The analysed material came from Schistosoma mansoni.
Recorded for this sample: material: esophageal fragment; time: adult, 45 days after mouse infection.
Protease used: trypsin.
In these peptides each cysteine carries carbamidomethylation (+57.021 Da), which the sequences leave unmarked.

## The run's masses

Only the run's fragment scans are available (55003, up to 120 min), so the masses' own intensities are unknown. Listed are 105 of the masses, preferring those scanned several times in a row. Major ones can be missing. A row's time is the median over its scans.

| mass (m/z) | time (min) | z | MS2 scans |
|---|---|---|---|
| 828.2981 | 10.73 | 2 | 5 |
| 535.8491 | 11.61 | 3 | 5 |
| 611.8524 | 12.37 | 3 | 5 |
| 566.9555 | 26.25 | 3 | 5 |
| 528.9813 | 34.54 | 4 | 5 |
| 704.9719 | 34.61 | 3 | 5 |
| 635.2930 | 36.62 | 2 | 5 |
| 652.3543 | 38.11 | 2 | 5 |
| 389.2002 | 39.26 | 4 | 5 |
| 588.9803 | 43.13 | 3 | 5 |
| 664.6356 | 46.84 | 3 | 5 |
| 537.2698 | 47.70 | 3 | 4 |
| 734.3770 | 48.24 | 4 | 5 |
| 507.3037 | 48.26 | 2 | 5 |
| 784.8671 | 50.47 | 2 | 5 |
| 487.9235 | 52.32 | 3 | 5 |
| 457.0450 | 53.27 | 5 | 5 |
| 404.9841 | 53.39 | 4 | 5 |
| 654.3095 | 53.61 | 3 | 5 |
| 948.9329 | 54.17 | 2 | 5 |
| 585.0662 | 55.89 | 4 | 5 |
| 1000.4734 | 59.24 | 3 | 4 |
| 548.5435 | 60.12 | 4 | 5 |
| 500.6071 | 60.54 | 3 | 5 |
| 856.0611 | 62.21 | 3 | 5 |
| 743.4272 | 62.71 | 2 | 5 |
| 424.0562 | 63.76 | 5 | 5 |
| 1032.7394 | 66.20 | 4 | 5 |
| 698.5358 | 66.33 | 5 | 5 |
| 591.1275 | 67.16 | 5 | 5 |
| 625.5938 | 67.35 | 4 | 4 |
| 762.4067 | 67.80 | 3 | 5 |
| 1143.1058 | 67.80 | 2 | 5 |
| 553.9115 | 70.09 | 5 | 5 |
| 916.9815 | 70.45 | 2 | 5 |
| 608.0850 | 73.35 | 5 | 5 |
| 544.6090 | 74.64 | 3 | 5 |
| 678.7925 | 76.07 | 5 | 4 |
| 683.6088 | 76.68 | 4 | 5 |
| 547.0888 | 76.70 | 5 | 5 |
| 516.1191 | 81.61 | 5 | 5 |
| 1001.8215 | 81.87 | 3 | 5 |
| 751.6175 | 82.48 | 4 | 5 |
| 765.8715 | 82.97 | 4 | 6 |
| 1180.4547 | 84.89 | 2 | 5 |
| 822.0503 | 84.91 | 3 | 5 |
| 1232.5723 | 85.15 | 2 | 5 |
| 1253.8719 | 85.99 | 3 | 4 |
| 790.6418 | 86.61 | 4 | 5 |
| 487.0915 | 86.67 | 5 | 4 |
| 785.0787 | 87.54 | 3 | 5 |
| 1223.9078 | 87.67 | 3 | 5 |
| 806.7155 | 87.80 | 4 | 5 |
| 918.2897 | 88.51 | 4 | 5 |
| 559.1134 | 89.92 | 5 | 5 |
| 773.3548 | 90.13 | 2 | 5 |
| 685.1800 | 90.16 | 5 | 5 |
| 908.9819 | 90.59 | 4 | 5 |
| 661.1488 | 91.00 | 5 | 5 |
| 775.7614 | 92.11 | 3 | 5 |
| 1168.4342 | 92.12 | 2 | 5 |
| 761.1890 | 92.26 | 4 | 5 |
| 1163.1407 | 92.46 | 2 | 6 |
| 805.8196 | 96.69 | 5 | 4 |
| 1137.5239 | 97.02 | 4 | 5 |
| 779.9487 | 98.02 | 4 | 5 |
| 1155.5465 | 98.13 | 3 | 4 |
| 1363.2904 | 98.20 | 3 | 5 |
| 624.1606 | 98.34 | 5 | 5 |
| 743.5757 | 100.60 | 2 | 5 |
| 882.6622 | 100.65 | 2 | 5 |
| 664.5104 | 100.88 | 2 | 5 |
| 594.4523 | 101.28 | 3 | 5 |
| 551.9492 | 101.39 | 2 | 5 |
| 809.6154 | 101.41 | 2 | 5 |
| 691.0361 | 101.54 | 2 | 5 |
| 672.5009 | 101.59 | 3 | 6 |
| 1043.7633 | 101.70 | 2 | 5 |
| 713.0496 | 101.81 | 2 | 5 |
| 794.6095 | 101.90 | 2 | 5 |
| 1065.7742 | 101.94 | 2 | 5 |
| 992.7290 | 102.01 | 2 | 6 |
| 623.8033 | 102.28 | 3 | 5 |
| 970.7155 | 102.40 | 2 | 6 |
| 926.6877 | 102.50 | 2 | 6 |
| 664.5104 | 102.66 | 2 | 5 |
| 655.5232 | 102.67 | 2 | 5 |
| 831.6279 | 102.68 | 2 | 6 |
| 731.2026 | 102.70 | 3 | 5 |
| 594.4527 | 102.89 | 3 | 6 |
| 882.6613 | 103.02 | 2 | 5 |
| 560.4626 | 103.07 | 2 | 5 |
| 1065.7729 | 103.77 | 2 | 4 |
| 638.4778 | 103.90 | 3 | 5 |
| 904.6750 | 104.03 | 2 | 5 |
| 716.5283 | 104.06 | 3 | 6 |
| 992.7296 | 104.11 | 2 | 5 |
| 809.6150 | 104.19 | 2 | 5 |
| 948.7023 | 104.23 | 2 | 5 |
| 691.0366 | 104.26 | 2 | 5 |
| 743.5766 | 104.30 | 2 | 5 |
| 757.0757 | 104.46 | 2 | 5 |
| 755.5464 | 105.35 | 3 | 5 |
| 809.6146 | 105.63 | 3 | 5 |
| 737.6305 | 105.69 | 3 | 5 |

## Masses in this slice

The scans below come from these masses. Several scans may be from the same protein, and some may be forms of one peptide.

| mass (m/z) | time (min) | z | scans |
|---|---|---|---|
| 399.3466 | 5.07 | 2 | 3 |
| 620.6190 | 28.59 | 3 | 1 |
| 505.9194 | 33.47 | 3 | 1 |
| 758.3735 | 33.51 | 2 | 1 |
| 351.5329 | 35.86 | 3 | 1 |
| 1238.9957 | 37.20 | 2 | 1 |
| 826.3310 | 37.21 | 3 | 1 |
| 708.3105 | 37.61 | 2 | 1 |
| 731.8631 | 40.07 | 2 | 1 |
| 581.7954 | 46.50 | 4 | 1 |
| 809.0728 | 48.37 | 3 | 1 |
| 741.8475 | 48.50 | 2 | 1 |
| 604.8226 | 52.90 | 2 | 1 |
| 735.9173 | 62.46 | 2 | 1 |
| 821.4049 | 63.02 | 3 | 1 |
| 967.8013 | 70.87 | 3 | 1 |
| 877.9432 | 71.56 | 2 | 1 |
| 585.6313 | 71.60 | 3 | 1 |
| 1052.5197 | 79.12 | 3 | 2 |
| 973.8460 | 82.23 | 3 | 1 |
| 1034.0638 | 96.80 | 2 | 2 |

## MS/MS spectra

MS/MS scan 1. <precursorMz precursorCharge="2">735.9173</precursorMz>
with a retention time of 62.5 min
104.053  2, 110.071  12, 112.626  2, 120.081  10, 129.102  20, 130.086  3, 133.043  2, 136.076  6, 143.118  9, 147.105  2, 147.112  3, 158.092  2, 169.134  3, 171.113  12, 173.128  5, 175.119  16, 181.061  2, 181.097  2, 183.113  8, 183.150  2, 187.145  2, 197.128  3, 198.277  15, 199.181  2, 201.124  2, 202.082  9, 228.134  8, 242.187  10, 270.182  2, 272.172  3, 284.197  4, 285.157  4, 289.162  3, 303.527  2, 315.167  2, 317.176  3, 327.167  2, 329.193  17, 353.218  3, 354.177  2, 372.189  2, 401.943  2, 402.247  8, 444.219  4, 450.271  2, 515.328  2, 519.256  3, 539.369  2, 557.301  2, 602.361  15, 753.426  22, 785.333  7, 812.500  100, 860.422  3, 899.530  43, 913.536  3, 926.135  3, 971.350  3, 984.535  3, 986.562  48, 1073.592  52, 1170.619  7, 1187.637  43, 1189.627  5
Proposed sequence: LGLNSSSPLSLLNR (near certain, 99%)
Peak annotations:
104.053  2 <?>, 110.071  12 <?>, 112.626  2 <?>, 120.081  10 <?>, 129.102  20 <?>, 130.086  3 <?>, 133.043  2 <?>, 136.076  6 <?>, 143.118  9 <a2>, 147.105  2 <?>, 147.112  3 <?>, 158.092  2 <y1-NH3>, 169.134  3 <?>, 171.113  12 <b2>, 173.128  5 <LS-CO internal>, 175.119  16 <y1>, 181.061  2 <?>, 181.097  2 <?>, 183.113  8 <LS-H2O internal>, 183.150  2 <?>, 187.145  2 <?>, 197.128  3 <?>, 198.277  15 <?>, 199.181  2 <?>, 201.124  2 <LS internal>, 202.082  9 <NS internal>, 228.134  8 <LN internal>, 242.187  10 <?>, 270.182  2 <?>, 272.172  3 <?>, 284.197  4 <b3>, 285.157  4 <GLN internal>, 289.162  3 <y2>, 303.527  2 <?>, 315.167  2 <LNS internal>, 317.176  3 <?>, 327.167  2 <?>, 329.193  17 <?>, 353.218  3 <?>, 354.177  2 <?>, 372.189  2 <GLNS internal>, 401.943  2 <?>, 402.247  8 <y3>, 444.219  4 <?>, 450.271  2 <y8++>, 515.328  2 <y4>, 519.256  3 <?>, 539.369  2 <?>, 557.301  2 <?>, 602.361  15 <y5>, 753.426  22 <?>, 785.333  7 <?>, 812.500  100 <y7>, 860.422  3 <?>, 899.530  43 <y8>, 913.536  3 <?>, 926.135  3 <?>, 971.350  3 <?>, 984.535  3 <?>, 986.562  48 <y9>, 1073.592  52 <y10>, 1170.619  7 <y11-NH3>, 1187.637  43 <y11>, 1189.627  5 <?>

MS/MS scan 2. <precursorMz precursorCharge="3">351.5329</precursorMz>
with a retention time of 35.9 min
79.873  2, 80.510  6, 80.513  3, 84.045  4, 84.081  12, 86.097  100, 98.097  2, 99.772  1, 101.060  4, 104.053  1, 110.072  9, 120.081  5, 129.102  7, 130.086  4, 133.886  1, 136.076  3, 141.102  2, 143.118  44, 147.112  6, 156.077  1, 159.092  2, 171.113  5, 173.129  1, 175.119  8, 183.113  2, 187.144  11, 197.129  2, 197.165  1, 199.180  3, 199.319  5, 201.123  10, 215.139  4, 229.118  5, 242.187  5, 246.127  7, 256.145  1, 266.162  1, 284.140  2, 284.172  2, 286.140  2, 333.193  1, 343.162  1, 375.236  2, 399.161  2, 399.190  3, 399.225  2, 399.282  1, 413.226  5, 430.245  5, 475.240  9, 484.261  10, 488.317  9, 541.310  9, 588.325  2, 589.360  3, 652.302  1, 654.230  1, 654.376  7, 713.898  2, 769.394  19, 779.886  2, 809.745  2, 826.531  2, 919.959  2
Proposed sequence: LGIDGLAHTR (near certain, 99%)
Peak annotations:
79.873  2 <?>, 80.510  6 <?>, 80.513  3 <?>, 84.045  4 <?>, 84.081  12 <?>, 86.097  100 <imm(L/I)>, 98.097  2 <?>, 99.772  1 <?>, 101.060  4 <?>, 104.053  1 <?>, 110.072  9 <imm(H)>, 120.081  5 <?>, 129.102  7 <?>, 130.086  4 <?>, 133.886  1 <?>, 136.076  3 <?>, 141.102  2 <?>, 143.118  44 <a2>, 147.112  6 <?>, 156.077  1 <?>, 159.092  2 <?>, 171.113  5 <b2>, 173.129  1 <?>, 175.119  8 <y1>, 183.113  2 <?>, 187.144  11 <?>, 197.129  2 <?>, 197.165  1 <?>, 199.180  3 <?>, 199.319  5 <?>, 201.123  10 <ID-CO internal>, 215.139  4 <?>, 229.118  5 <ID internal>, 242.187  5 <?>, 246.127  7 <?>, 256.145  1 <?>, 266.162  1 <?>, 284.140  2 <?>, 284.172  2 <?>, 286.140  2 <GID internal>, 333.193  1 <?>, 343.162  1 <GIDG internal>, 375.236  2 <?>, 399.161  2 <?>, 399.190  3 <?>, 399.225  2 <b4>, 399.282  1 <?>, 413.226  5 <y3>, 430.245  5 <?>, 475.240  9 <?>, 484.261  10 <y4>, 488.317  9 <?>, 541.310  9 <?>, 588.325  2 <?>, 589.360  3 <?>, 652.302  1 <?>, 654.230  1 <?>, 654.376  7 <y6>, 713.898  2 <?>, 769.394  19 <y7>, 779.886  2 <?>, 809.745  2 <?>, 826.531  2 <?>, 919.959  2 <?>

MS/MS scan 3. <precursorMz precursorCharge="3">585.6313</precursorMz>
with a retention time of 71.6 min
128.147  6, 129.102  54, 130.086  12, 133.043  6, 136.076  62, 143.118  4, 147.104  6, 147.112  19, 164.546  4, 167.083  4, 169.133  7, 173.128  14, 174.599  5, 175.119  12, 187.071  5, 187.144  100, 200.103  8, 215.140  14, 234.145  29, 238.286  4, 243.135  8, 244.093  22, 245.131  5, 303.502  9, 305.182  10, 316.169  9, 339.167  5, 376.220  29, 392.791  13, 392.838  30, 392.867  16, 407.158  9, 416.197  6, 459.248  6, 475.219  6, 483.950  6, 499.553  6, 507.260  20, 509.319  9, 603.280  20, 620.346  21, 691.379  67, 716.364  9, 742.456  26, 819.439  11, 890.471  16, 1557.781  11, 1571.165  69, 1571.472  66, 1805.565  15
Proposed sequence: TIYGGELMAQALMAASK (near certain, 99%)
Peak annotations:
128.147  6 <?>, 129.102  54 <y1-H2O>, 130.086  12 <y1-NH3>, 133.043  6 <?>, 136.076  62 <imm(Y)>, 143.118  4 <?>, 147.104  6 <?>, 147.112  19 <y1>, 164.546  4 <?>, 167.083  4 <?>, 169.133  7 <?>, 173.128  14 <?>, 174.599  5 <?>, 175.119  12 <?>, 187.071  5 <GE internal>, 187.144  100 <a2>, 200.103  8 <AQ internal>, 215.140  14 <b2>, 234.145  29 <y2>, 238.286  4 <?>, 243.135  8 <EL internal>, 244.093  22 <GGE internal>, 245.131  5 <y5-H2O++>, 303.502  9 <?>, 305.182  10 <y3>, 316.169  9 <LMA internal>, 339.167  5 <?>, 376.220  29 <y4>, 392.791  13 <?>, 392.838  30 <?>, 392.867  16 <?>, 407.158  9 <YGGE internal>, 416.197  6 <?>, 459.248  6 <?>, 475.219  6 <?>, 483.950  6 <?>, 499.553  6 <?>, 507.260  20 <y5>, 509.319  9 <?>, 603.280  20 <b6-H2O>, 620.346  21 <y6>, 691.379  67 <y7>, 716.364  9 <b7-H2O>, 742.456  26 <?>, 819.439  11 <y8>, 890.471  16 <y9>, 1557.781  11 <?>, 1571.165  69 <?>, 1571.472  66 <?>, 1805.565  15 <?>

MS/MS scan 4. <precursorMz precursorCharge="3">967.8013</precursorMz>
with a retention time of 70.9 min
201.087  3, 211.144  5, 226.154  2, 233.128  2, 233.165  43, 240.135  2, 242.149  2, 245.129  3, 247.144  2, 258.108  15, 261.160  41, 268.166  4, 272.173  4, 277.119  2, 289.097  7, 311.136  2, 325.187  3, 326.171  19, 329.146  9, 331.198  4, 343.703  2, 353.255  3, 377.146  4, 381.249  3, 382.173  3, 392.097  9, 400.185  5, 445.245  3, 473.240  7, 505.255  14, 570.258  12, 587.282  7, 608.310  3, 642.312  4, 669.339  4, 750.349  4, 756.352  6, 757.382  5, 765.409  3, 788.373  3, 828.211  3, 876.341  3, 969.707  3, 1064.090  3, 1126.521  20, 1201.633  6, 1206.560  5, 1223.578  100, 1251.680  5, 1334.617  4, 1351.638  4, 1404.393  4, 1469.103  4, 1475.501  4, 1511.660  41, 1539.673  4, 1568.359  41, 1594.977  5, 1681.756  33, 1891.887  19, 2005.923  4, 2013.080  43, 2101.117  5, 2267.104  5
Proposed sequence: IFYPIDFNPIGICQPPCLNHGICR (very likely, 90%)
Peak annotations:
201.087  3 <?>, 211.144  5 <PI internal>, 226.154  2 <?>, 233.128  2 <?>, 233.165  43 <a2>, 240.135  2 <?>, 242.149  2 <?>, 245.129  3 <?>, 247.144  2 <?>, 258.108  15 <?>, 261.160  41 <b2>, 268.166  4 <PIG internal>, 272.173  4 <?>, 277.119  2 <?>, 289.097  7 <CQ internal>, 311.136  2 <FY internal>, 325.187  3 <NPI internal>, 326.171  19 <PID internal>, 329.146  9 <?>, 331.198  4 <?>, 343.703  2 <?>, 353.255  3 <?>, 377.146  4 <DFN internal>, 381.249  3 <PIGI internal>, 382.173  3 <?>, 392.097  9 <?>, 400.185  5 <?>, 445.245  3 <?>, 473.240  7 <PIDF internal>, 505.255  14 <y4>, 570.258  12 <?>, 587.282  7 <PIDFN internal>, 608.310  3 <?>, 642.312  4 <y5>, 669.339  4 <PIGICQ internal>, 750.349  4 <?>, 756.352  6 <y6>, 757.382  5 <?>, 765.409  3 <?>, 788.373  3 <?>, 828.211  3 <?>, 876.341  3 <?>, 969.707  3 <?>, 1064.090  3 <?>, 1126.521  20 <y9>, 1201.633  6 <?>, 1206.560  5 <y10-NH3>, 1223.578  100 <y10>, 1251.680  5 <?>, 1334.617  4 <y11-NH3>, 1351.638  4 <y11>, 1404.393  4 <?>, 1469.103  4 <?>, 1475.501  4 <?>, 1511.660  41 <y12>, 1539.673  4 <?>, 1568.359  41 <?>, 1594.977  5 <?>, 1681.756  33 <y14>, 1891.887  19 <y16>, 2005.923  4 <y17>, 2013.080  43 <?>, 2101.117  5 <?>, 2267.104  5 <?>

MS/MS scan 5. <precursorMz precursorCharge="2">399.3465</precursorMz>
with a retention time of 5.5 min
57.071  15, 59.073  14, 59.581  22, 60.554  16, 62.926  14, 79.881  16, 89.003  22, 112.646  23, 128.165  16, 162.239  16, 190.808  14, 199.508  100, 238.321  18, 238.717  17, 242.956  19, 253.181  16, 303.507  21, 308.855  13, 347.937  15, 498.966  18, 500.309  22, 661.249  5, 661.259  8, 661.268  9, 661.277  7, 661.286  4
Proposed sequence: no reliable match

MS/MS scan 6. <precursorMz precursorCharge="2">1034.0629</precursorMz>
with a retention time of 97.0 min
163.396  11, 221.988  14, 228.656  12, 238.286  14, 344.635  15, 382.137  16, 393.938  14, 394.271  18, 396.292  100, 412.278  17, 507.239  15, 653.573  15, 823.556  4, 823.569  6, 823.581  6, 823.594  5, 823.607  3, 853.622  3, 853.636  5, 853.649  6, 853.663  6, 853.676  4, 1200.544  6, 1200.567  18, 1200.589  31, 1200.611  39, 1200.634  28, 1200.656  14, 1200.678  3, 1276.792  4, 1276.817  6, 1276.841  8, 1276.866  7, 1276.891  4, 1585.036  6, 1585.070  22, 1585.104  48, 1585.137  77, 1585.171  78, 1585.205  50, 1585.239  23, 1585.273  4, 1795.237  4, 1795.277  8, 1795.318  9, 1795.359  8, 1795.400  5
Proposed sequence: no confident match

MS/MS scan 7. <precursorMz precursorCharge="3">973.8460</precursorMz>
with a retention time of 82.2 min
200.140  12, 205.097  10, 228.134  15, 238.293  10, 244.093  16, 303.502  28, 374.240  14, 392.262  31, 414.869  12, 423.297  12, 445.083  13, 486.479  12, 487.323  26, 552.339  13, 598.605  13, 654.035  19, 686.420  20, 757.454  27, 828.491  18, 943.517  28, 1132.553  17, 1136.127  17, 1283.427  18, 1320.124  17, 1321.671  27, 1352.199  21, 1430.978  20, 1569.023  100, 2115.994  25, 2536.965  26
Proposed sequence: LLTLMQLSENVNELSYQDAAAQLNLK (very likely, 90%)
Peak annotations:
200.140  12 <?>, 205.097  10 <?>, 228.134  15 <?>, 238.293  10 <?>, 244.093  16 <?>, 303.502  28 <?>, 374.240  14 <y3>, 392.262  31 <?>, 414.869  12 <?>, 423.297  12 <b4-H2O>, 445.083  13 <?>, 486.479  12 <?>, 487.323  26 <y4>, 552.339  13 <?>, 598.605  13 <?>, 654.035  19 <?>, 686.420  20 <y6>, 757.454  27 <y7>, 828.491  18 <y8>, 943.517  28 <y9>, 1132.553  17 <?>, 1136.127  17 <?>, 1283.427  18 <?>, 1320.124  17 <?>, 1321.671  27 <y12>, 1352.199  21 <?>, 1430.978  20 <?>, 1569.023  100 <?>, 2115.994  25 <?>, 2536.965  26 <?>

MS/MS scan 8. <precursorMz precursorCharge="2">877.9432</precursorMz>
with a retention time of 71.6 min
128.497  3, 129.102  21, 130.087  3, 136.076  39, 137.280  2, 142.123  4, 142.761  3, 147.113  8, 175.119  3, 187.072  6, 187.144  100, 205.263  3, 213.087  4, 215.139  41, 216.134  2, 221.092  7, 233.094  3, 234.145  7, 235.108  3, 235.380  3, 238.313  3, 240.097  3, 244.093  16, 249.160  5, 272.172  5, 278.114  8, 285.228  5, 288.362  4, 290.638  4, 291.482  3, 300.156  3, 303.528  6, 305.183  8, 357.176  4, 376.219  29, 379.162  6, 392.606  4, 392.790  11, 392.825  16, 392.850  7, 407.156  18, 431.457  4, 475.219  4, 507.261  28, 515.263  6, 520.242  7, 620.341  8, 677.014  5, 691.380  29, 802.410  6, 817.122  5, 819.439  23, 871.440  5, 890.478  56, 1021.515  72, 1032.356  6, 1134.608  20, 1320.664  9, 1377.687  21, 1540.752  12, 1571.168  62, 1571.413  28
Same neutral mass as scan 3, in a different charge state and at about the same time. Shared peaks include that scan's y2, y3, y4, y5, y6, y7, y8 and y9.
Proposed sequence: TIYGGELMAQALMAASK (near certain, 99%)
Peak annotations:
128.497  3 <?>, 129.102  21 <y1-H2O>, 130.087  3 <y1-NH3>, 136.076  39 <imm(Y)>, 137.280  2 <?>, 142.123  4 <?>, 142.761  3 <?>, 147.113  8 <y1>, 175.119  3 <?>, 187.072  6 <GE internal>, 187.144  100 <a2>, 205.263  3 <?>, 213.087  4 <?>, 215.139  41 <b2>, 216.134  2 <y2-H2O>, 221.092  7 <YG internal>, 233.094  3 <?>, 234.145  7 <y2>, 235.108  3 <?>, 235.380  3 <?>, 238.313  3 <?>, 240.097  3 <?>, 244.093  16 <GGE internal>, 249.160  5 <?>, 272.172  5 <?>, 278.114  8 <YGG internal>, 285.228  5 <?>, 288.362  4 <?>, 290.638  4 <?>, 291.482  3 <?>, 300.156  3 <GEL internal>, 303.528  6 <?>, 305.183  8 <y3>, 357.176  4 <GGEL internal>, 376.219  29 <y4>, 379.162  6 <?>, 392.606  4 <?>, 392.790  11 <?>, 392.825  16 <?>, 392.850  7 <?>, 407.156  18 <YGGE internal>, 431.457  4 <?>, 475.219  4 <?>, 507.261  28 <y5>, 515.263  6 <?>, 520.242  7 <?>, 620.341  8 <y6>, 677.014  5 <?>, 691.380  29 <y7>, 802.410  6 <y8-NH3>, 817.122  5 <?>, 819.439  23 <y8>, 871.440  5 <?>, 890.478  56 <y9>, 1021.515  72 <y10>, 1032.356  6 <?>, 1134.608  20 <y11>, 1320.664  9 <y13>, 1377.687  21 <y14>, 1540.752  12 <y15>, 1571.168  62 <?>, 1571.413  28 <?>

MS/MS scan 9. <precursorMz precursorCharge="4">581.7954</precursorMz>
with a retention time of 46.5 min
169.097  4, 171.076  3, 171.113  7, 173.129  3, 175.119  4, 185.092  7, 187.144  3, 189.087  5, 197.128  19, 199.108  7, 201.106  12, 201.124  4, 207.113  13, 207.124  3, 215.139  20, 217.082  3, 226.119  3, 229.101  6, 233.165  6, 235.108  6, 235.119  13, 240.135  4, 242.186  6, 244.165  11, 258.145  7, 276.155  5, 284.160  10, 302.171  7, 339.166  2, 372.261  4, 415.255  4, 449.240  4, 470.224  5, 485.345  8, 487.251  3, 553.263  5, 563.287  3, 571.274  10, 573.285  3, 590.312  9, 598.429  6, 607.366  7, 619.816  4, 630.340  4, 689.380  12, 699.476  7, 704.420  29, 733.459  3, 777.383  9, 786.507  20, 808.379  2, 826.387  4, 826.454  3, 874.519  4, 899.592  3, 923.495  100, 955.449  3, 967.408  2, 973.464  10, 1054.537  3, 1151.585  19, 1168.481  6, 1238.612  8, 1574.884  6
Proposed sequence: TPEKDPASFLSPMPHVQSVEK (near certain, 99%)
Peak annotations:
169.097  4 <PA internal>, 171.076  3 <?>, 171.113  7 <a2>, 173.129  3 <LS-CO internal>, 175.119  4 <?>, 185.092  7 <SP internal>, 187.144  3 <?>, 189.087  5 <?>, 197.128  19 <?>, 199.108  7 <b2>, 201.106  12 <PM-CO internal>, 201.124  4 <LS internal>, 207.113  13 <SF-CO internal>, 207.124  3 <PH-CO internal>, 215.139  20 <?>, 217.082  3 <?>, 226.119  3 <?>, 229.101  6 <PM internal>, 233.165  6 <?>, 235.108  6 <SF internal>, 235.119  13 <PH internal>, 240.135  4 <?>, 242.186  6 <?>, 244.165  11 <?>, 258.145  7 <y2-H2O>, 276.155  5 <y2>, 284.160  10 <?>, 302.171  7 <?>, 339.166  2 <?>, 372.261  4 <?>, 415.255  4 <?>, 449.240  4 <?>, 470.224  5 <PEKD internal>, 485.345  8 <?>, 487.251  3 <?>, 553.263  5 <b5-H2O>, 563.287  3 <?>, 571.274  10 <b5>, 573.285  3 <y5-NH3>, 590.312  9 <y5>, 598.429  6 <?>, 607.366  7 <?>, 619.816  4 <y11++>, 630.340  4 <?>, 689.380  12 <y6>, 699.476  7 <?>, 704.420  29 <?>, 733.459  3 <?>, 777.383  9 <?>, 786.507  20 <?>, 808.379  2 <b8-H2O>, 826.387  4 <b8>, 826.454  3 <y7>, 874.519  4 <?>, 899.592  3 <?>, 923.495  100 <y8>, 955.449  3 <b9-H2O>, 967.408  2 <?>, 973.464  10 <b9>, 1054.537  3 <y9>, 1151.585  19 <y10>, 1168.481  6 <?>, 1238.612  8 <y11>, 1574.884  6 <?>
Looks chimeric with: EINSSDHTISEGSAISTILKPK [z=4] - y2 (244.17); y3 (372.26); y4 (485.35); y5 (598.43); y6 (699.48); y7 (786.51); y8 (899.59)

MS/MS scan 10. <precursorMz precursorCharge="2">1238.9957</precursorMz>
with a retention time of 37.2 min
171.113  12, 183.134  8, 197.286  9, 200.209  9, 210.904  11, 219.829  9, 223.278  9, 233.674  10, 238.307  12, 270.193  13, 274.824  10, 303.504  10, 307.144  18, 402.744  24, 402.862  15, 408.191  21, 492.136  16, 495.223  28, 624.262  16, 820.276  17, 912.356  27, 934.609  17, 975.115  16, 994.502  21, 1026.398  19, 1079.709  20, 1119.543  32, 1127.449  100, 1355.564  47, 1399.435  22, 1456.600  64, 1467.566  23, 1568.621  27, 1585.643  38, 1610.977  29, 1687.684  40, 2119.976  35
Proposed sequence: GIDCSEETETDLTNCQESTCK (near certain, 99%)
Peak annotations:
171.113  12 <b2>, 183.134  8 <?>, 197.286  9 <?>, 200.209  9 <?>, 210.904  11 <?>, 219.829  9 <?>, 223.278  9 <?>, 233.674  10 <?>, 238.307  12 <?>, 270.193  13 <?>, 274.824  10 <?>, 303.504  10 <?>, 307.144  18 <y2>, 402.744  24 <?>, 402.862  15 <?>, 408.191  21 <y3>, 492.136  16 <DCSE internal>, 495.223  28 <y4>, 624.262  16 <y5>, 820.276  17 <?>, 912.356  27 <y7>, 934.609  17 <?>, 975.115  16 <?>, 994.502  21 <?>, 1026.398  19 <y8>, 1079.709  20 <?>, 1119.543  32 <?>, 1127.449  100 <y9>, 1355.564  47 <y11>, 1399.435  22 <?>, 1456.600  64 <y12>, 1467.566  23 <?>, 1568.621  27 <y13-NH3>, 1585.643  38 <y13>, 1610.977  29 <?>, 1687.684  40 <?>, 2119.976  35 <?>

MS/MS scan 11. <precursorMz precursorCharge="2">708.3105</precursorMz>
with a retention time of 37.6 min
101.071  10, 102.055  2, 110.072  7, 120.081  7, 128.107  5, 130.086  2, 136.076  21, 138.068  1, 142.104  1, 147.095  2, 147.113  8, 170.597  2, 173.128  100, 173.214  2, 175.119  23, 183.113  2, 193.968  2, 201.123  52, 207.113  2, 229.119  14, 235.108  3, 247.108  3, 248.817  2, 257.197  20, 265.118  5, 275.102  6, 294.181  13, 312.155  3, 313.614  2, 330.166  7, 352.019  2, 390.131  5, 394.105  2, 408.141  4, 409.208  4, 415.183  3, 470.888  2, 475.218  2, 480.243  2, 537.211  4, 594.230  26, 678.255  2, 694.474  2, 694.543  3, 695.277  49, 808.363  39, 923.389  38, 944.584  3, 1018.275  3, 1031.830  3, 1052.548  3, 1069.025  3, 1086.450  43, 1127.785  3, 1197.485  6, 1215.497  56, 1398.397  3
Proposed sequence: TVEYDLTGSCDR (near certain, 99%)
Peak annotations:
101.071  10 <?>, 102.055  2 <imm(E)>, 110.072  7 <?>, 120.081  7 <?>, 128.107  5 <?>, 130.086  2 <?>, 136.076  21 <imm(Y)>, 138.068  1 <?>, 142.104  1 <?>, 147.095  2 <?>, 147.113  8 <?>, 170.597  2 <?>, 173.128  100 <a2>, 173.214  2 <?>, 175.119  23 <y1>, 183.113  2 <b2-H2O>, 193.968  2 <?>, 201.123  52 <b2>, 207.113  2 <?>, 229.119  14 <VE internal>, 235.108  3 <?>, 247.108  3 <?>, 248.817  2 <?>, 257.197  20 <?>, 265.118  5 <?>, 275.102  6 <?>, 294.181  13 <?>, 312.155  3 <b3-H2O>, 313.614  2 <?>, 330.166  7 <b3>, 352.019  2 <?>, 390.131  5 <EYD-H2O internal>, 394.105  2 <?>, 408.141  4 <EYD internal>, 409.208  4 <?>, 415.183  3 <?>, 470.888  2 <?>, 475.218  2 <b4-H2O>, 480.243  2 <?>, 537.211  4 <y4>, 594.230  26 <y5>, 678.255  2 <y6-NH3>, 694.474  2 <?>, 694.543  3 <?>, 695.277  49 <y6>, 808.363  39 <y7>, 923.389  38 <y8>, 944.584  3 <?>, 1018.275  3 <?>, 1031.830  3 <?>, 1052.548  3 <?>, 1069.025  3 <?>, 1086.450  43 <y9>, 1127.785  3 <?>, 1197.485  6 <y10-H2O>, 1215.497  56 <y10>, 1398.397  3 <?>

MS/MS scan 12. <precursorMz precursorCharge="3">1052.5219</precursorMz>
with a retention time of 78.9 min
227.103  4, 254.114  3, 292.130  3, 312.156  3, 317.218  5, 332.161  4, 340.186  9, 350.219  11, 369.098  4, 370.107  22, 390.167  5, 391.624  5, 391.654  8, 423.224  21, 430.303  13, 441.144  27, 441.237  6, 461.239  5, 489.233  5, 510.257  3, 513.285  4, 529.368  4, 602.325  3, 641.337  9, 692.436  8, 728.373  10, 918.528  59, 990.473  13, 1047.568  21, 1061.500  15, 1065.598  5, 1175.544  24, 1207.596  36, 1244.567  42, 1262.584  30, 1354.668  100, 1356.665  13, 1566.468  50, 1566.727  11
Proposed sequence: VLHYQSFDANSPLETVFCEPEYVLGLK (near certain, 99%)
Peak annotations:
227.103  4 <EP internal>, 254.114  3 <?>, 292.130  3 <YQ internal>, 312.156  3 <?>, 317.218  5 <y3>, 332.161  4 <?>, 340.186  9 <PLE internal>, 350.219  11 <b3>, 369.098  4 <?>, 370.107  22 <?>, 390.167  5 <PEY internal>, 391.624  5 <?>, 391.654  8 <?>, 423.224  21 <?>, 430.303  13 <y4>, 441.144  27 <?>, 441.237  6 <PLET internal>, 461.239  5 <?>, 489.233  5 <PEYV internal>, 510.257  3 <?>, 513.285  4 <b4>, 529.368  4 <y5>, 602.325  3 <?>, 641.337  9 <b5>, 692.436  8 <y6>, 728.373  10 <b6>, 918.528  59 <y8>, 990.473  13 <b8>, 1047.568  21 <y9>, 1061.500  15 <b9>, 1065.598  5 <?>, 1175.544  24 <b10>, 1207.596  36 <y10>, 1244.567  42 <b11-H2O>, 1262.584  30 <b11>, 1354.668  100 <y11>, 1356.665  13 <?>, 1566.468  50 <?>, 1566.727  11 <?>

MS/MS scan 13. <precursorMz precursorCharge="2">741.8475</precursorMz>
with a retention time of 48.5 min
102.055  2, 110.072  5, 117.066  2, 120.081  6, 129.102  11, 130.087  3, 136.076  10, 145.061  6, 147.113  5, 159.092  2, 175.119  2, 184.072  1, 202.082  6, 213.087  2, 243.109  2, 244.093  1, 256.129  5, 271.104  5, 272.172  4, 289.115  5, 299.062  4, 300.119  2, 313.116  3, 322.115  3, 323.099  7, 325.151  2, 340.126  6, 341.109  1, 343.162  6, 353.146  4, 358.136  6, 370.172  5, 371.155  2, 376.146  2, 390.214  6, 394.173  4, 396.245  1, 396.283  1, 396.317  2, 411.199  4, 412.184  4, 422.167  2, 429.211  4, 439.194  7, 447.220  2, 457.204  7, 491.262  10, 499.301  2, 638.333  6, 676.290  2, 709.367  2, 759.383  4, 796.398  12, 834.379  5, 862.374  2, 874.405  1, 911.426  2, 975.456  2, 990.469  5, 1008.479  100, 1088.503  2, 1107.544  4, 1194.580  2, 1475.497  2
Proposed sequence: SGGSSVPDSAFTGWK (near certain, 99%)
Peak annotations:
102.055  2 <?>, 110.072  5 <?>, 117.066  2 <a2>, 120.081  6 <imm(F)>, 129.102  11 <y1-H2O>, 130.087  3 <y1-NH3>, 136.076  10 <?>, 145.061  6 <b2>, 147.113  5 <y1>, 159.092  2 <imm(W)>, 175.119  2 <?>, 184.072  1 <b3-H2O>, 202.082  6 <b3>, 213.087  2 <PD internal>, 243.109  2 <?>, 244.093  1 <?>, 256.129  5 <?>, 271.104  5 <b4-H2O>, 272.172  4 <?>, 289.115  5 <b4>, 299.062  4 <?>, 300.119  2 <PDS internal>, 313.116  3 <?>, 322.115  3 <?>, 323.099  7 <?>, 325.151  2 <?>, 340.126  6 <?>, 341.109  1 <?>, 343.162  6 <?>, 353.146  4 <?>, 358.136  6 <b5-H2O>, 370.172  5 <?>, 371.155  2 <PDSA internal>, 376.146  2 <b5>, 390.214  6 <y3>, 394.173  4 <?>, 396.245  1 <?>, 396.283  1 <?>, 396.317  2 <?>, 411.199  4 <?>, 412.184  4 <?>, 422.167  2 <?>, 429.211  4 <?>, 439.194  7 <?>, 447.220  2 <?>, 457.204  7 <b6-H2O>, 491.262  10 <y4>, 499.301  2 <?>, 638.333  6 <y5>, 676.290  2 <?>, 709.367  2 <y6>, 759.383  4 <?>, 796.398  12 <y7>, 834.379  5 <?>, 862.374  2 <?>, 874.405  1 <?>, 911.426  2 <y8>, 975.456  2 <?>, 990.469  5 <y9-H2O>, 1008.479  100 <y9>, 1088.503  2 <?>, 1107.544  4 <y10>, 1194.580  2 <y11>, 1475.497  2 <?>

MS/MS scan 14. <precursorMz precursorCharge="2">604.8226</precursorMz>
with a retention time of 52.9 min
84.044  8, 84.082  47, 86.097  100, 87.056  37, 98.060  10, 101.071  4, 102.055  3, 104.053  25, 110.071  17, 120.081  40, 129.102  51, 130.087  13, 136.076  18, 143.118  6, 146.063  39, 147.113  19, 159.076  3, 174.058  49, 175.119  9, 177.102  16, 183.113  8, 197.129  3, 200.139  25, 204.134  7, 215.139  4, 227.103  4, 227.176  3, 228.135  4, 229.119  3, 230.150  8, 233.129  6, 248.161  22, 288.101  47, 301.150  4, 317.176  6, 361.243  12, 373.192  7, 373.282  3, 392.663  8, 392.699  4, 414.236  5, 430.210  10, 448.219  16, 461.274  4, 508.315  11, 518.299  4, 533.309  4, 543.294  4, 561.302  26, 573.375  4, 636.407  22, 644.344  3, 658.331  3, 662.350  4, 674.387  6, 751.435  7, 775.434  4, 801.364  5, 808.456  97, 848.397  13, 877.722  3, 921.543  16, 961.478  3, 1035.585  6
Proposed sequence: [Acetyl]-MNIGDKFITK (near certain, 99%)
Peak annotations:
84.044  8 <?>, 84.082  47 <imm(K-NH3)>, 86.097  100 <imm(L/I)>, 87.056  37 <imm(N)>, 98.060  10 <?>, 101.071  4 <?>, 102.055  3 <?>, 104.053  25 <imm(M)>, 110.071  17 <?>, 120.081  40 <imm(F)>, 129.102  51 <y1-H2O>, 130.087  13 <y1-NH3>, 136.076  18 <?>, 143.118  6 <?>, 146.063  39 <a1>, 147.113  19 <y1>, 159.076  3 <?>, 174.058  49 <b1>, 175.119  9 <?>, 177.102  16 <?>, 183.113  8 <?>, 197.129  3 <IT-H2O internal>, 200.139  25 <NI-CO internal>, 204.134  7 <?>, 215.139  4 <IT internal>, 227.103  4 <?>, 227.176  3 <?>, 228.135  4 <NI internal>, 229.119  3 <?>, 230.150  8 <y2-H2O>, 233.129  6 <?>, 248.161  22 <y2>, 288.101  47 <b2>, 301.150  4 <GDK internal>, 317.176  6 <?>, 361.243  12 <y3>, 373.192  7 <a3>, 373.282  3 <?>, 392.663  8 <?>, 392.699  4 <?>, 414.236  5 <IGDK internal>, 430.210  10 <?>, 448.219  16 <GDKF internal>, 461.274  4 <y8++>, 508.315  11 <y4>, 518.299  4 <y9++>, 533.309  4 <?>, 543.294  4 <?>, 561.302  26 <?>, 573.375  4 <?>, 636.407  22 <y5>, 644.344  3 <?>, 658.331  3 <?>, 662.350  4 <?>, 674.387  6 <?>, 751.435  7 <y6>, 775.434  4 <?>, 801.364  5 <?>, 808.456  97 <y7>, 848.397  13 <b7>, 877.722  3 <?>, 921.543  16 <y8>, 961.478  3 <b8>, 1035.585  6 <y9>

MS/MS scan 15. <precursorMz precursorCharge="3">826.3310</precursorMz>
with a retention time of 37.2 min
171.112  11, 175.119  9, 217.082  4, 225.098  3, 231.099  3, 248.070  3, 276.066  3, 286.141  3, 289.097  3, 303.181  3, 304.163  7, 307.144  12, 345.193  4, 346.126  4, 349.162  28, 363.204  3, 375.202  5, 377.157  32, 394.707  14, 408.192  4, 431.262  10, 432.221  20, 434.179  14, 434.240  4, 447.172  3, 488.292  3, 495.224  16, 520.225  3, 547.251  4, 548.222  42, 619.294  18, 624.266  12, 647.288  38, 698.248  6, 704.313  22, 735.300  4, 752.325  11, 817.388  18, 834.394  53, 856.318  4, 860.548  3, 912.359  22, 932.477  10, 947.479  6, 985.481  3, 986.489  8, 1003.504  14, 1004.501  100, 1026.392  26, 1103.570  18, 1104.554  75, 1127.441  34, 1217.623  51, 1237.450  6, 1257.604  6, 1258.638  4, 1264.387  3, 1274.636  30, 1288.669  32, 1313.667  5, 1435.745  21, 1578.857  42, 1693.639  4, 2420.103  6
The same neutral mass as scan 10, at another charge and at about the same time. Shared peaks include that scan's b2, y2, y3, y4, y5, y7, y8 and y9.
Proposed sequence: GIDCSEETETDLTNCQESTCK (near certain, 99%)
Peak annotations:
171.112  11 <b2>, 175.119  9 <?>, 217.082  4 <?>, 225.098  3 <?>, 231.099  3 <?>, 248.070  3 <?>, 276.066  3 <?>, 286.141  3 <b3>, 289.097  3 <?>, 303.181  3 <?>, 304.163  7 <?>, 307.144  12 <y2>, 345.193  4 <?>, 346.126  4 <?>, 349.162  28 <?>, 363.204  3 <?>, 375.202  5 <?>, 377.157  32 <?>, 394.707  14 <?>, 408.192  4 <y3>, 431.262  10 <?>, 432.221  20 <?>, 434.179  14 <?>, 434.240  4 <?>, 447.172  3 <?>, 488.292  3 <?>, 495.224  16 <y4>, 520.225  3 <?>, 547.251  4 <?>, 548.222  42 <?>, 619.294  18 <?>, 624.266  12 <y5>, 647.288  38 <?>, 698.248  6 <?>, 704.313  22 <?>, 735.300  4 <y6-NH3>, 752.325  11 <y6>, 817.388  18 <?>, 834.394  53 <?>, 856.318  4 <?>, 860.548  3 <?>, 912.359  22 <y7>, 932.477  10 <?>, 947.479  6 <?>, 985.481  3 <?>, 986.489  8 <?>, 1003.504  14 <?>, 1004.501  100 <?>, 1026.392  26 <y8>, 1103.570  18 <?>, 1104.554  75 <?>, 1127.441  34 <y9>, 1217.623  51 <?>, 1237.450  6 <b11>, 1257.604  6 <?>, 1258.638  4 <?>, 1264.387  3 <?>, 1274.636  30 <?>, 1288.669  32 <?>, 1313.667  5 <?>, 1435.745  21 <?>, 1578.857  42 <?>, 1693.639  4 <?>, 2420.103  6 <?>

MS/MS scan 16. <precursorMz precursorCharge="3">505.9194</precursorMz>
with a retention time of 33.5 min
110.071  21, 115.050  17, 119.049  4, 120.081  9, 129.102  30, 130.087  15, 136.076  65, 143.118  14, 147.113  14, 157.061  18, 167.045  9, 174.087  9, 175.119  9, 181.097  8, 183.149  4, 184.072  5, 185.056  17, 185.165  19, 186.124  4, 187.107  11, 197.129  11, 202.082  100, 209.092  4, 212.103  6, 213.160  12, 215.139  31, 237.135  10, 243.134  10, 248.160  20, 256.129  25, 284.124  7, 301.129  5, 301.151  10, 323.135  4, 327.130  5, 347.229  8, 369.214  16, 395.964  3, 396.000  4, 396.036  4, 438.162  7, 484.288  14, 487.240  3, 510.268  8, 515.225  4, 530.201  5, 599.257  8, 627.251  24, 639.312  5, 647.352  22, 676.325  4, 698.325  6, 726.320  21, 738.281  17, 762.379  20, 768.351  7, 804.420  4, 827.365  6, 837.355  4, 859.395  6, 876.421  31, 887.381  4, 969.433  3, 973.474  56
Proposed sequence: SNVLEPNDYHVTK (near certain, 99%)
Peak annotations:
110.071  21 <imm(H)>, 115.050  17 <?>, 119.049  4 <?>, 120.081  9 <?>, 129.102  30 <y1-H2O>, 130.087  15 <y1-NH3>, 136.076  65 <imm(Y)>, 143.118  14 <?>, 147.113  14 <y1>, 157.061  18 <?>, 167.045  9 <?>, 174.087  9 <a2>, 175.119  9 <?>, 181.097  8 <?>, 183.149  4 <?>, 184.072  5 <b2-H2O>, 185.056  17 <b2-NH3>, 185.165  19 <VL-CO internal>, 186.124  4 <?>, 187.107  11 <?>, 197.129  11 <?>, 202.082  100 <b2>, 209.092  4 <?>, 212.103  6 <PN internal>, 213.160  12 <VL internal>, 215.139  31 <LE-CO internal>, 237.135  10 <HV internal>, 243.134  10 <LE internal>, 248.160  20 <y2>, 256.129  25 <?>, 284.124  7 <b3-NH3>, 301.129  5 <YH internal>, 301.151  10 <b3>, 323.135  4 <?>, 327.130  5 <PND internal>, 347.229  8 <y3>, 369.214  16 <?>, 395.964  3 <?>, 396.000  4 <?>, 396.036  4 <?>, 438.162  7 <?>, 484.288  14 <y4>, 487.240  3 <y8++>, 510.268  8 <?>, 515.225  4 <DYHV internal>, 530.201  5 <NDYH internal>, 599.257  8 <?>, 627.251  24 <PNDYH internal>, 639.312  5 <?>, 647.352  22 <y5>, 676.325  4 <?>, 698.325  6 <?>, 726.320  21 <PNDYHV internal>, 738.281  17 <?>, 762.379  20 <y6>, 768.351  7 <?>, 804.420  4 <?>, 827.365  6 <?>, 837.355  4 <?>, 859.395  6 <y7-NH3>, 876.421  31 <y7>, 887.381  4 <?>, 969.433  3 <?>, 973.474  56 <y8>

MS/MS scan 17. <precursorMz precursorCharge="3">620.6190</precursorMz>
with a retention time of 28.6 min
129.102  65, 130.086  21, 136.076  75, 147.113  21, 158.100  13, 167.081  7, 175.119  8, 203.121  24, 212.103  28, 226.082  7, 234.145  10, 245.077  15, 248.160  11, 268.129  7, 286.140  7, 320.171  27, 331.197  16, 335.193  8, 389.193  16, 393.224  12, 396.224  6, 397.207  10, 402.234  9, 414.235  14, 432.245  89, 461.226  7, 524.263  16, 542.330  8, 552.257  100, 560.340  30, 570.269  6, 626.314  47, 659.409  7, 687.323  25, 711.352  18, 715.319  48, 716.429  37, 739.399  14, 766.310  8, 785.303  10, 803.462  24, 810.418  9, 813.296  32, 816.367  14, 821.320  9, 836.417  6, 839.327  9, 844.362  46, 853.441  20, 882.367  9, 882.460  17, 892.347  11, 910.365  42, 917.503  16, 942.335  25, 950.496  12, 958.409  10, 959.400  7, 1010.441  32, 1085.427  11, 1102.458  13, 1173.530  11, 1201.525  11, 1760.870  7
Proposed sequence: SGPGGHDSSGAPNIGTAYSK (very likely, 90%)
Peak annotations:
129.102  65 <y1-H2O>, 130.086  21 <y1-NH3>, 136.076  75 <imm(Y)>, 147.113  21 <y1>, 158.100  13 <?>, 167.081  7 <?>, 175.119  8 <?>, 203.121  24 <?>, 212.103  28 <GPG internal>, 226.082  7 <?>, 234.145  10 <y2>, 245.077  15 <?>, 248.160  11 <?>, 268.129  7 <?>, 286.140  7 <?>, 320.171  27 <?>, 331.197  16 <?>, 335.193  8 <?>, 389.193  16 <?>, 393.224  12 <?>, 396.224  6 <APNI internal>, 397.207  10 <y3>, 402.234  9 <?>, 414.235  14 <?>, 432.245  89 <?>, 461.226  7 <?>, 524.263  16 <?>, 542.330  8 <?>, 552.257  100 <?>, 560.340  30 <?>, 570.269  6 <?>, 626.314  47 <y6>, 659.409  7 <?>, 687.323  25 <?>, 711.352  18 <?>, 715.319  48 <?>, 716.429  37 <?>, 739.399  14 <y7>, 766.310  8 <?>, 785.303  10 <?>, 803.462  24 <?>, 810.418  9 <?>, 813.296  32 <?>, 816.367  14 <?>, 821.320  9 <b10-H2O>, 836.417  6 <y8-NH3>, 839.327  9 <b10>, 844.362  46 <?>, 853.441  20 <y8>, 882.367  9 <a11>, 882.460  17 <?>, 892.347  11 <b11-H2O>, 910.365  42 <b11>, 917.503  16 <?>, 942.335  25 <?>, 950.496  12 <y9>, 958.409  10 <?>, 959.400  7 <?>, 1010.441  32 <?>, 1085.427  11 <?>, 1102.458  13 <?>, 1173.530  11 <?>, 1201.525  11 <?>, 1760.870  7 <?>

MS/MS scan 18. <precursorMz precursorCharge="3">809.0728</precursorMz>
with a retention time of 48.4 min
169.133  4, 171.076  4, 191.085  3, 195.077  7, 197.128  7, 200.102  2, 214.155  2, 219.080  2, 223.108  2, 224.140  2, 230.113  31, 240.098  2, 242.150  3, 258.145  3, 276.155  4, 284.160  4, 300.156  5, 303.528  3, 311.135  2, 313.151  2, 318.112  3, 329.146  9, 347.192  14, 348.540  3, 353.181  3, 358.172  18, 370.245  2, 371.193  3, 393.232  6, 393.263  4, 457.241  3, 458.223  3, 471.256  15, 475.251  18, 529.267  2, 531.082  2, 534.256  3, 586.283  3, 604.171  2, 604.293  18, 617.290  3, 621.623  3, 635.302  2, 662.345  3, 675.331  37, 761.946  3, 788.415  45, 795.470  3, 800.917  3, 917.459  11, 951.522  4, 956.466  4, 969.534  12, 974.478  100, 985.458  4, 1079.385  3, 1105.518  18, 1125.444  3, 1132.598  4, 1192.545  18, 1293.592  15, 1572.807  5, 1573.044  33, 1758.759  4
Proposed sequence: TQQLKPVSSYTSMGELAEQAEK (near certain, 99%)
Peak annotations:
169.133  4 <PV-CO internal>, 171.076  4 <?>, 191.085  3 <SM-CO internal>, 195.077  7 <?>, 197.128  7 <PV internal>, 200.102  2 <QA internal>, 214.155  2 <QL-CO internal>, 219.080  2 <SM internal>, 223.108  2 <?>, 224.140  2 <?>, 230.113  31 <b2>, 240.098  2 <?>, 242.150  3 <QL internal>, 258.145  3 <y2-H2O>, 276.155  4 <y2>, 284.160  4 <PVS internal>, 300.156  5 <GEL internal>, 303.528  3 <?>, 311.135  2 <AEQ-H2O internal>, 313.151  2 <?>, 318.112  3 <MGE internal>, 329.146  9 <AEQ internal>, 347.192  14 <y3>, 348.540  3 <?>, 353.181  3 <?>, 358.172  18 <b3>, 370.245  2 <QLK internal>, 371.193  3 <PVSS internal>, 393.232  6 <?>, 393.263  4 <?>, 457.241  3 <y4-H2O>, 458.223  3 <y4-NH3>, 471.256  15 <b4>, 475.251  18 <y4>, 529.267  2 <?>, 531.082  2 <?>, 534.256  3 <PVSSY internal>, 586.283  3 <y5-H2O>, 604.171  2 <?>, 604.293  18 <y5>, 617.290  3 <?>, 621.623  3 <?>, 635.302  2 <PVSSYT internal>, 662.345  3 <?>, 675.331  37 <y6>, 761.946  3 <?>, 788.415  45 <y7>, 795.470  3 <b7>, 800.917  3 <?>, 917.459  11 <y8>, 951.522  4 <b9-H2O>, 956.466  4 <y9-H2O>, 969.534  12 <b9>, 974.478  100 <y9>, 985.458  4 <?>, 1079.385  3 <?>, 1105.518  18 <y10>, 1125.444  3 <?>, 1132.598  4 <b10>, 1192.545  18 <y11>, 1293.592  15 <y12>, 1572.807  5 <?>, 1573.044  33 <?>, 1758.759  4 <?>

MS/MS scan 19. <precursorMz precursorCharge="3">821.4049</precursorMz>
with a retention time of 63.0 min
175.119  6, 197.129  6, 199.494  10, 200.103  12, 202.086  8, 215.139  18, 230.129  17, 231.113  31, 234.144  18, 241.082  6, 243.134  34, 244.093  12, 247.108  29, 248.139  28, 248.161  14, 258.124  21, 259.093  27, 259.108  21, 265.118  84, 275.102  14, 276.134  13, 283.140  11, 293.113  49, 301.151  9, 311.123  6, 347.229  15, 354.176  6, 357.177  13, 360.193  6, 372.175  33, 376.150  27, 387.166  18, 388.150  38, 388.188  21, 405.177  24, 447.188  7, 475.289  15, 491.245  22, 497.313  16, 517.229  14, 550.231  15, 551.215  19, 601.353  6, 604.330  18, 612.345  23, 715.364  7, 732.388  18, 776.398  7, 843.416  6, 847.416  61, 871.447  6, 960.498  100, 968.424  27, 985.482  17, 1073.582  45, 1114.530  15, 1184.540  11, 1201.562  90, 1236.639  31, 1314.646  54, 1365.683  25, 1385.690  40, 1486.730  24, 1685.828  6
Proposed sequence: EYLEEIAQTALSENCVHQISK (near certain, 99%)
Peak annotations:
175.119  6 <?>, 197.129  6 <?>, 199.494  10 <?>, 200.103  12 <?>, 202.086  8 <?>, 215.139  18 <?>, 230.129  17 <?>, 231.113  31 <?>, 234.144  18 <y2>, 241.082  6 <?>, 243.134  34 <?>, 244.093  12 <?>, 247.108  29 <?>, 248.139  28 <?>, 248.161  14 <?>, 258.124  21 <?>, 259.093  27 <?>, 259.108  21 <?>, 265.118  84 <a2>, 275.102  14 <b2-H2O>, 276.134  13 <?>, 283.140  11 <AQT-H2O internal>, 293.113  49 <b2>, 301.151  9 <AQT internal>, 311.123  6 <?>, 347.229  15 <y3>, 354.176  6 <?>, 357.177  13 <?>, 360.193  6 <?>, 372.175  33 <LEE internal>, 376.150  27 <?>, 387.166  18 <?>, 388.150  38 <?>, 388.188  21 <b3-H2O>, 405.177  24 <?>, 447.188  7 <?>, 475.289  15 <y4>, 491.245  22 <?>, 497.313  16 <?>, 517.229  14 <b4-H2O>, 550.231  15 <?>, 551.215  19 <?>, 601.353  6 <?>, 604.330  18 <?>, 612.345  23 <y5>, 715.364  7 <?>, 732.388  18 <?>, 776.398  7 <?>, 843.416  6 <y15++>, 847.416  61 <?>, 871.447  6 <y7>, 960.498  100 <?>, 968.424  27 <?>, 985.482  17 <y8>, 1073.582  45 <?>, 1114.530  15 <y9>, 1184.540  11 <y10-NH3>, 1201.562  90 <y10>, 1236.639  31 <?>, 1314.646  54 <y11>, 1365.683  25 <?>, 1385.690  40 <y12>, 1486.730  24 <y13>, 1685.828  6 <y15>

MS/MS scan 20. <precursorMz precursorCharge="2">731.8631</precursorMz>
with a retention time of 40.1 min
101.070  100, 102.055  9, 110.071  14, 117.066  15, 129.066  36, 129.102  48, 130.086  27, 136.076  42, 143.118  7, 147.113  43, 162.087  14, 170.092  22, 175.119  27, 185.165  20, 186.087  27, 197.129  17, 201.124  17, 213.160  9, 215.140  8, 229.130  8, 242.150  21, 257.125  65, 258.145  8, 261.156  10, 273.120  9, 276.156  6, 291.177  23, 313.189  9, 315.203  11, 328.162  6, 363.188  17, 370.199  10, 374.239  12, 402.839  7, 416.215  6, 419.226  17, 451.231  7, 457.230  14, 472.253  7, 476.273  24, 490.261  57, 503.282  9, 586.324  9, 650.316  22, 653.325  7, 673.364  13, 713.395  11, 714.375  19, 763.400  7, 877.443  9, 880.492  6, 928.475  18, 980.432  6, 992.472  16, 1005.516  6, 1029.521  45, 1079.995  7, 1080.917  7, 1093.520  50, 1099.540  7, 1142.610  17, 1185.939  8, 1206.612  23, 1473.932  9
Proposed sequence: AGQLTDNIM[Oxidation]ENIK (near certain, 99%)
Peak annotations:
101.070  100 <a2>, 102.055  9 <imm(E)>, 110.071  14 <?>, 117.066  15 <?>, 129.066  36 <b2>, 129.102  48 <y1-H2O>, 130.086  27 <y1-NH3>, 136.076  42 <?>, 143.118  7 <?>, 147.113  43 <y1>, 162.087  14 <?>, 170.092  22 <?>, 175.119  27 <?>, 185.165  20 <?>, 186.087  27 <?>, 197.129  17 <?>, 201.124  17 <?>, 213.160  9 <?>, 215.140  8 <?>, 229.130  8 <a3>, 242.150  21 <?>, 257.125  65 <b3>, 258.145  8 <?>, 261.156  10 <?>, 273.120  9 <?>, 276.156  6 <?>, 291.177  23 <?>, 313.189  9 <?>, 315.203  11 <?>, 328.162  6 <?>, 363.188  17 <?>, 370.199  10 <?>, 374.239  12 <y3>, 402.839  7 <?>, 416.215  6 <?>, 419.226  17 <?>, 451.231  7 <?>, 457.230  14 <?>, 472.253  7 <?>, 476.273  24 <?>, 490.261  57 <?>, 503.282  9 <y4>, 586.324  9 <y5-CH4SO>, 650.316  22 <y5>, 653.325  7 <?>, 673.364  13 <?>, 713.395  11 <?>, 714.375  19 <?>, 763.400  7 <y6>, 877.443  9 <y7>, 880.492  6 <?>, 928.475  18 <y8-CH4SO>, 980.432  6 <?>, 992.472  16 <y8>, 1005.516  6 <?>, 1029.521  45 <y9-CH4SO>, 1079.995  7 <?>, 1080.917  7 <?>, 1093.520  50 <y9>, 1099.540  7 <?>, 1142.610  17 <y10-CH4SO>, 1185.939  8 <?>, 1206.612  23 <y10>, 1473.932  9 <?>

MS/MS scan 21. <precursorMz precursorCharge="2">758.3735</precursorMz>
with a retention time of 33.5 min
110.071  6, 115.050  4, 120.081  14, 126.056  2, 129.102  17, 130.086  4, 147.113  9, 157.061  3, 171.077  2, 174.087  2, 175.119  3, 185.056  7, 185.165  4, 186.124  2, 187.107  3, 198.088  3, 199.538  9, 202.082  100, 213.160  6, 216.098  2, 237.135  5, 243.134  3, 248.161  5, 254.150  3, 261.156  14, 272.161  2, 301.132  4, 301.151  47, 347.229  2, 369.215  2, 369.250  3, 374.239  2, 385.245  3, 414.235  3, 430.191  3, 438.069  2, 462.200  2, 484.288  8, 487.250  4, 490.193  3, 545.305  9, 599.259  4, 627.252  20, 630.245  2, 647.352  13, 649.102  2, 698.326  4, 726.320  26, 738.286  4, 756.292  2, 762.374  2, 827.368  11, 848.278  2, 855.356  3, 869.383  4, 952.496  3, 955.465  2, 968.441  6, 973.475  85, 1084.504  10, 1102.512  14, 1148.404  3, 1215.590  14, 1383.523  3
Same neutral mass as scan 16, at another charge and at about the same time. Recurring here: scan 16's b3, y1, y2, y3, y4, y5, y6 and y8.
Proposed sequence: SNVLEPNDYHVTK (near certain, 99%)
Peak annotations:
110.071  6 <imm(H)>, 115.050  4 <?>, 120.081  14 <?>, 126.056  2 <?>, 129.102  17 <y1-H2O>, 130.086  4 <y1-NH3>, 147.113  9 <y1>, 157.061  3 <?>, 171.077  2 <?>, 174.087  2 <a2>, 175.119  3 <?>, 185.056  7 <b2-NH3>, 185.165  4 <VL-CO internal>, 186.124  2 <?>, 187.107  3 <?>, 198.088  3 <?>, 199.538  9 <?>, 202.082  100 <b2>, 213.160  6 <VL internal>, 216.098  2 <?>, 237.135  5 <HV internal>, 243.134  3 <LE internal>, 248.161  5 <y2>, 254.150  3 <?>, 261.156  14 <?>, 272.161  2 <?>, 301.132  4 <YH internal>, 301.151  47 <b3>, 347.229  2 <y3>, 369.215  2 <?>, 369.250  3 <?>, 374.239  2 <?>, 385.245  3 <?>, 414.235  3 <b4>, 430.191  3 <?>, 438.069  2 <?>, 462.200  2 <?>, 484.288  8 <y4>, 487.250  4 <?>, 490.193  3 <PNDY internal>, 545.305  9 <?>, 599.259  4 <?>, 627.252  20 <PNDYH internal>, 630.245  2 <?>, 647.352  13 <y5>, 649.102  2 <?>, 698.326  4 <?>, 726.320  26 <PNDYHV internal>, 738.286  4 <?>, 756.292  2 <?>, 762.374  2 <y6>, 827.368  11 <?>, 848.278  2 <?>, 855.356  3 <?>, 869.383  4 <?>, 952.496  3 <?>, 955.465  2 <y8-H2O>, 968.441  6 <?>, 973.475  85 <y8>, 1084.504  10 <y9-H2O>, 1102.512  14 <y9>, 1148.404  3 <?>, 1215.590  14 <y10>, 1383.523  3 <?>

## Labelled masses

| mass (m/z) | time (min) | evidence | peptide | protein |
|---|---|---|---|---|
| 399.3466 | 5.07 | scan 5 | no label | - |
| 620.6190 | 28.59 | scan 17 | SGPGGHDSSGAPNIGTAYSK | Sly1-related (A0A3Q0KII1) |
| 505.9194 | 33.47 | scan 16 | SNVLEPNDYHVTK | Acyl-coenzyme A thioesterase 8 (A0A5K4F0G6) |
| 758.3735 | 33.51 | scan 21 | SNVLEPNDYHVTK | Acyl-coenzyme A thioesterase 8 (A0A5K4F0G6) |
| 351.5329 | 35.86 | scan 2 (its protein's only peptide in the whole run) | LGIDGLAHTR | Testis-specific protein pbs13-related (A0A5K4FAA1) (rests on one peptide) |
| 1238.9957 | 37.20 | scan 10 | GIDCSEETETDLTNCQESTCK | EGF-like domain-containing protein (G4VMM4) |
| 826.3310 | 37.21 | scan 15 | GIDCSEETETDLTNCQESTCK | EGF-like domain-containing protein (G4VMM4) |
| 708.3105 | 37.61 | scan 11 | TVEYDLTGSCDR | Sly1-related (A0A3Q0KII1) |
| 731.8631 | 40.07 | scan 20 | AGQLTDNIM[Oxidation]ENIK | Sly1-related (A0A3Q0KII1) |
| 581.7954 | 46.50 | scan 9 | TPEKDPASFLSPMPHVQSVEK | Acyl-coenzyme A thioesterase 8 (A0A5K4F0G6) |
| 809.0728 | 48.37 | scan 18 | TQQLKPVSSYTSMGELAEQAEK | Acyl-coenzyme A thioesterase 8 (A0A5K4F0G6) |
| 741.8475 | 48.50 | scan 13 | SGGSSVPDSAFTGWK | ATP synthase F0 subunit 8 (A0A146MGC6) |
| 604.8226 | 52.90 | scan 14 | [Acetyl]-MNIGDKFITK | Acyl-coenzyme A thioesterase 8 (A0A5K4F0G6) |
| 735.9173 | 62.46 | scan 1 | LGLNSSSPLSLLNR | Sly1-related (A0A3Q0KII1) |
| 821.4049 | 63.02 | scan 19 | EYLEEIAQTALSENCVHQISK | Sly1-related (A0A3Q0KII1) |
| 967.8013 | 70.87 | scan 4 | IFYPIDFNPIGICQPPCLNHGICR | EGF-like domain-containing protein (G4VMM4) |
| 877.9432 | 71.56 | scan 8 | TIYGGELMAQALMAASK | Acyl-coenzyme A thioesterase 8 (A0A5K4F0G6) |
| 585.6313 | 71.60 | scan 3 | TIYGGELMAQALMAASK | Acyl-coenzyme A thioesterase 8 (A0A5K4F0G6) |
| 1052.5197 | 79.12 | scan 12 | VLHYQSFDANSPLETVFCEPEYVLGLK | Acyl-coenzyme A thioesterase 8 (A0A5K4F0G6) |
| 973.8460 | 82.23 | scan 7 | LLTLMQLSENVNELSYQDAAAQLNLK | Eukaryotic translation initiation factor 3 subunit M (A0A5K4F9L7) |
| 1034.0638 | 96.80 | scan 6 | no label | - |

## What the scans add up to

- Scans 1, 11, 17, 19 and 20: 5 peptides of Sly1-related (A0A3Q0KII1). These scans cover residues 98-118, 235-248, 328-339, 556-568 and 696-715 of its 741 residues.
- Scans 3, 8, 9, 12, 14, 16, 18 and 21: 6 peptides of Acyl-coenzyme A thioesterase 8 (A0A5K4F0G6). These scans cover residues 1-10, 34-50, 69-81, 118-138, 162-188 and 300-321 of its 321 residues.
- Scans 4, 10 and 15: 2 peptides of EGF-like domain-containing protein (G4VMM4). These scans cover residues 57-80 and 105-125 of its 387 residues.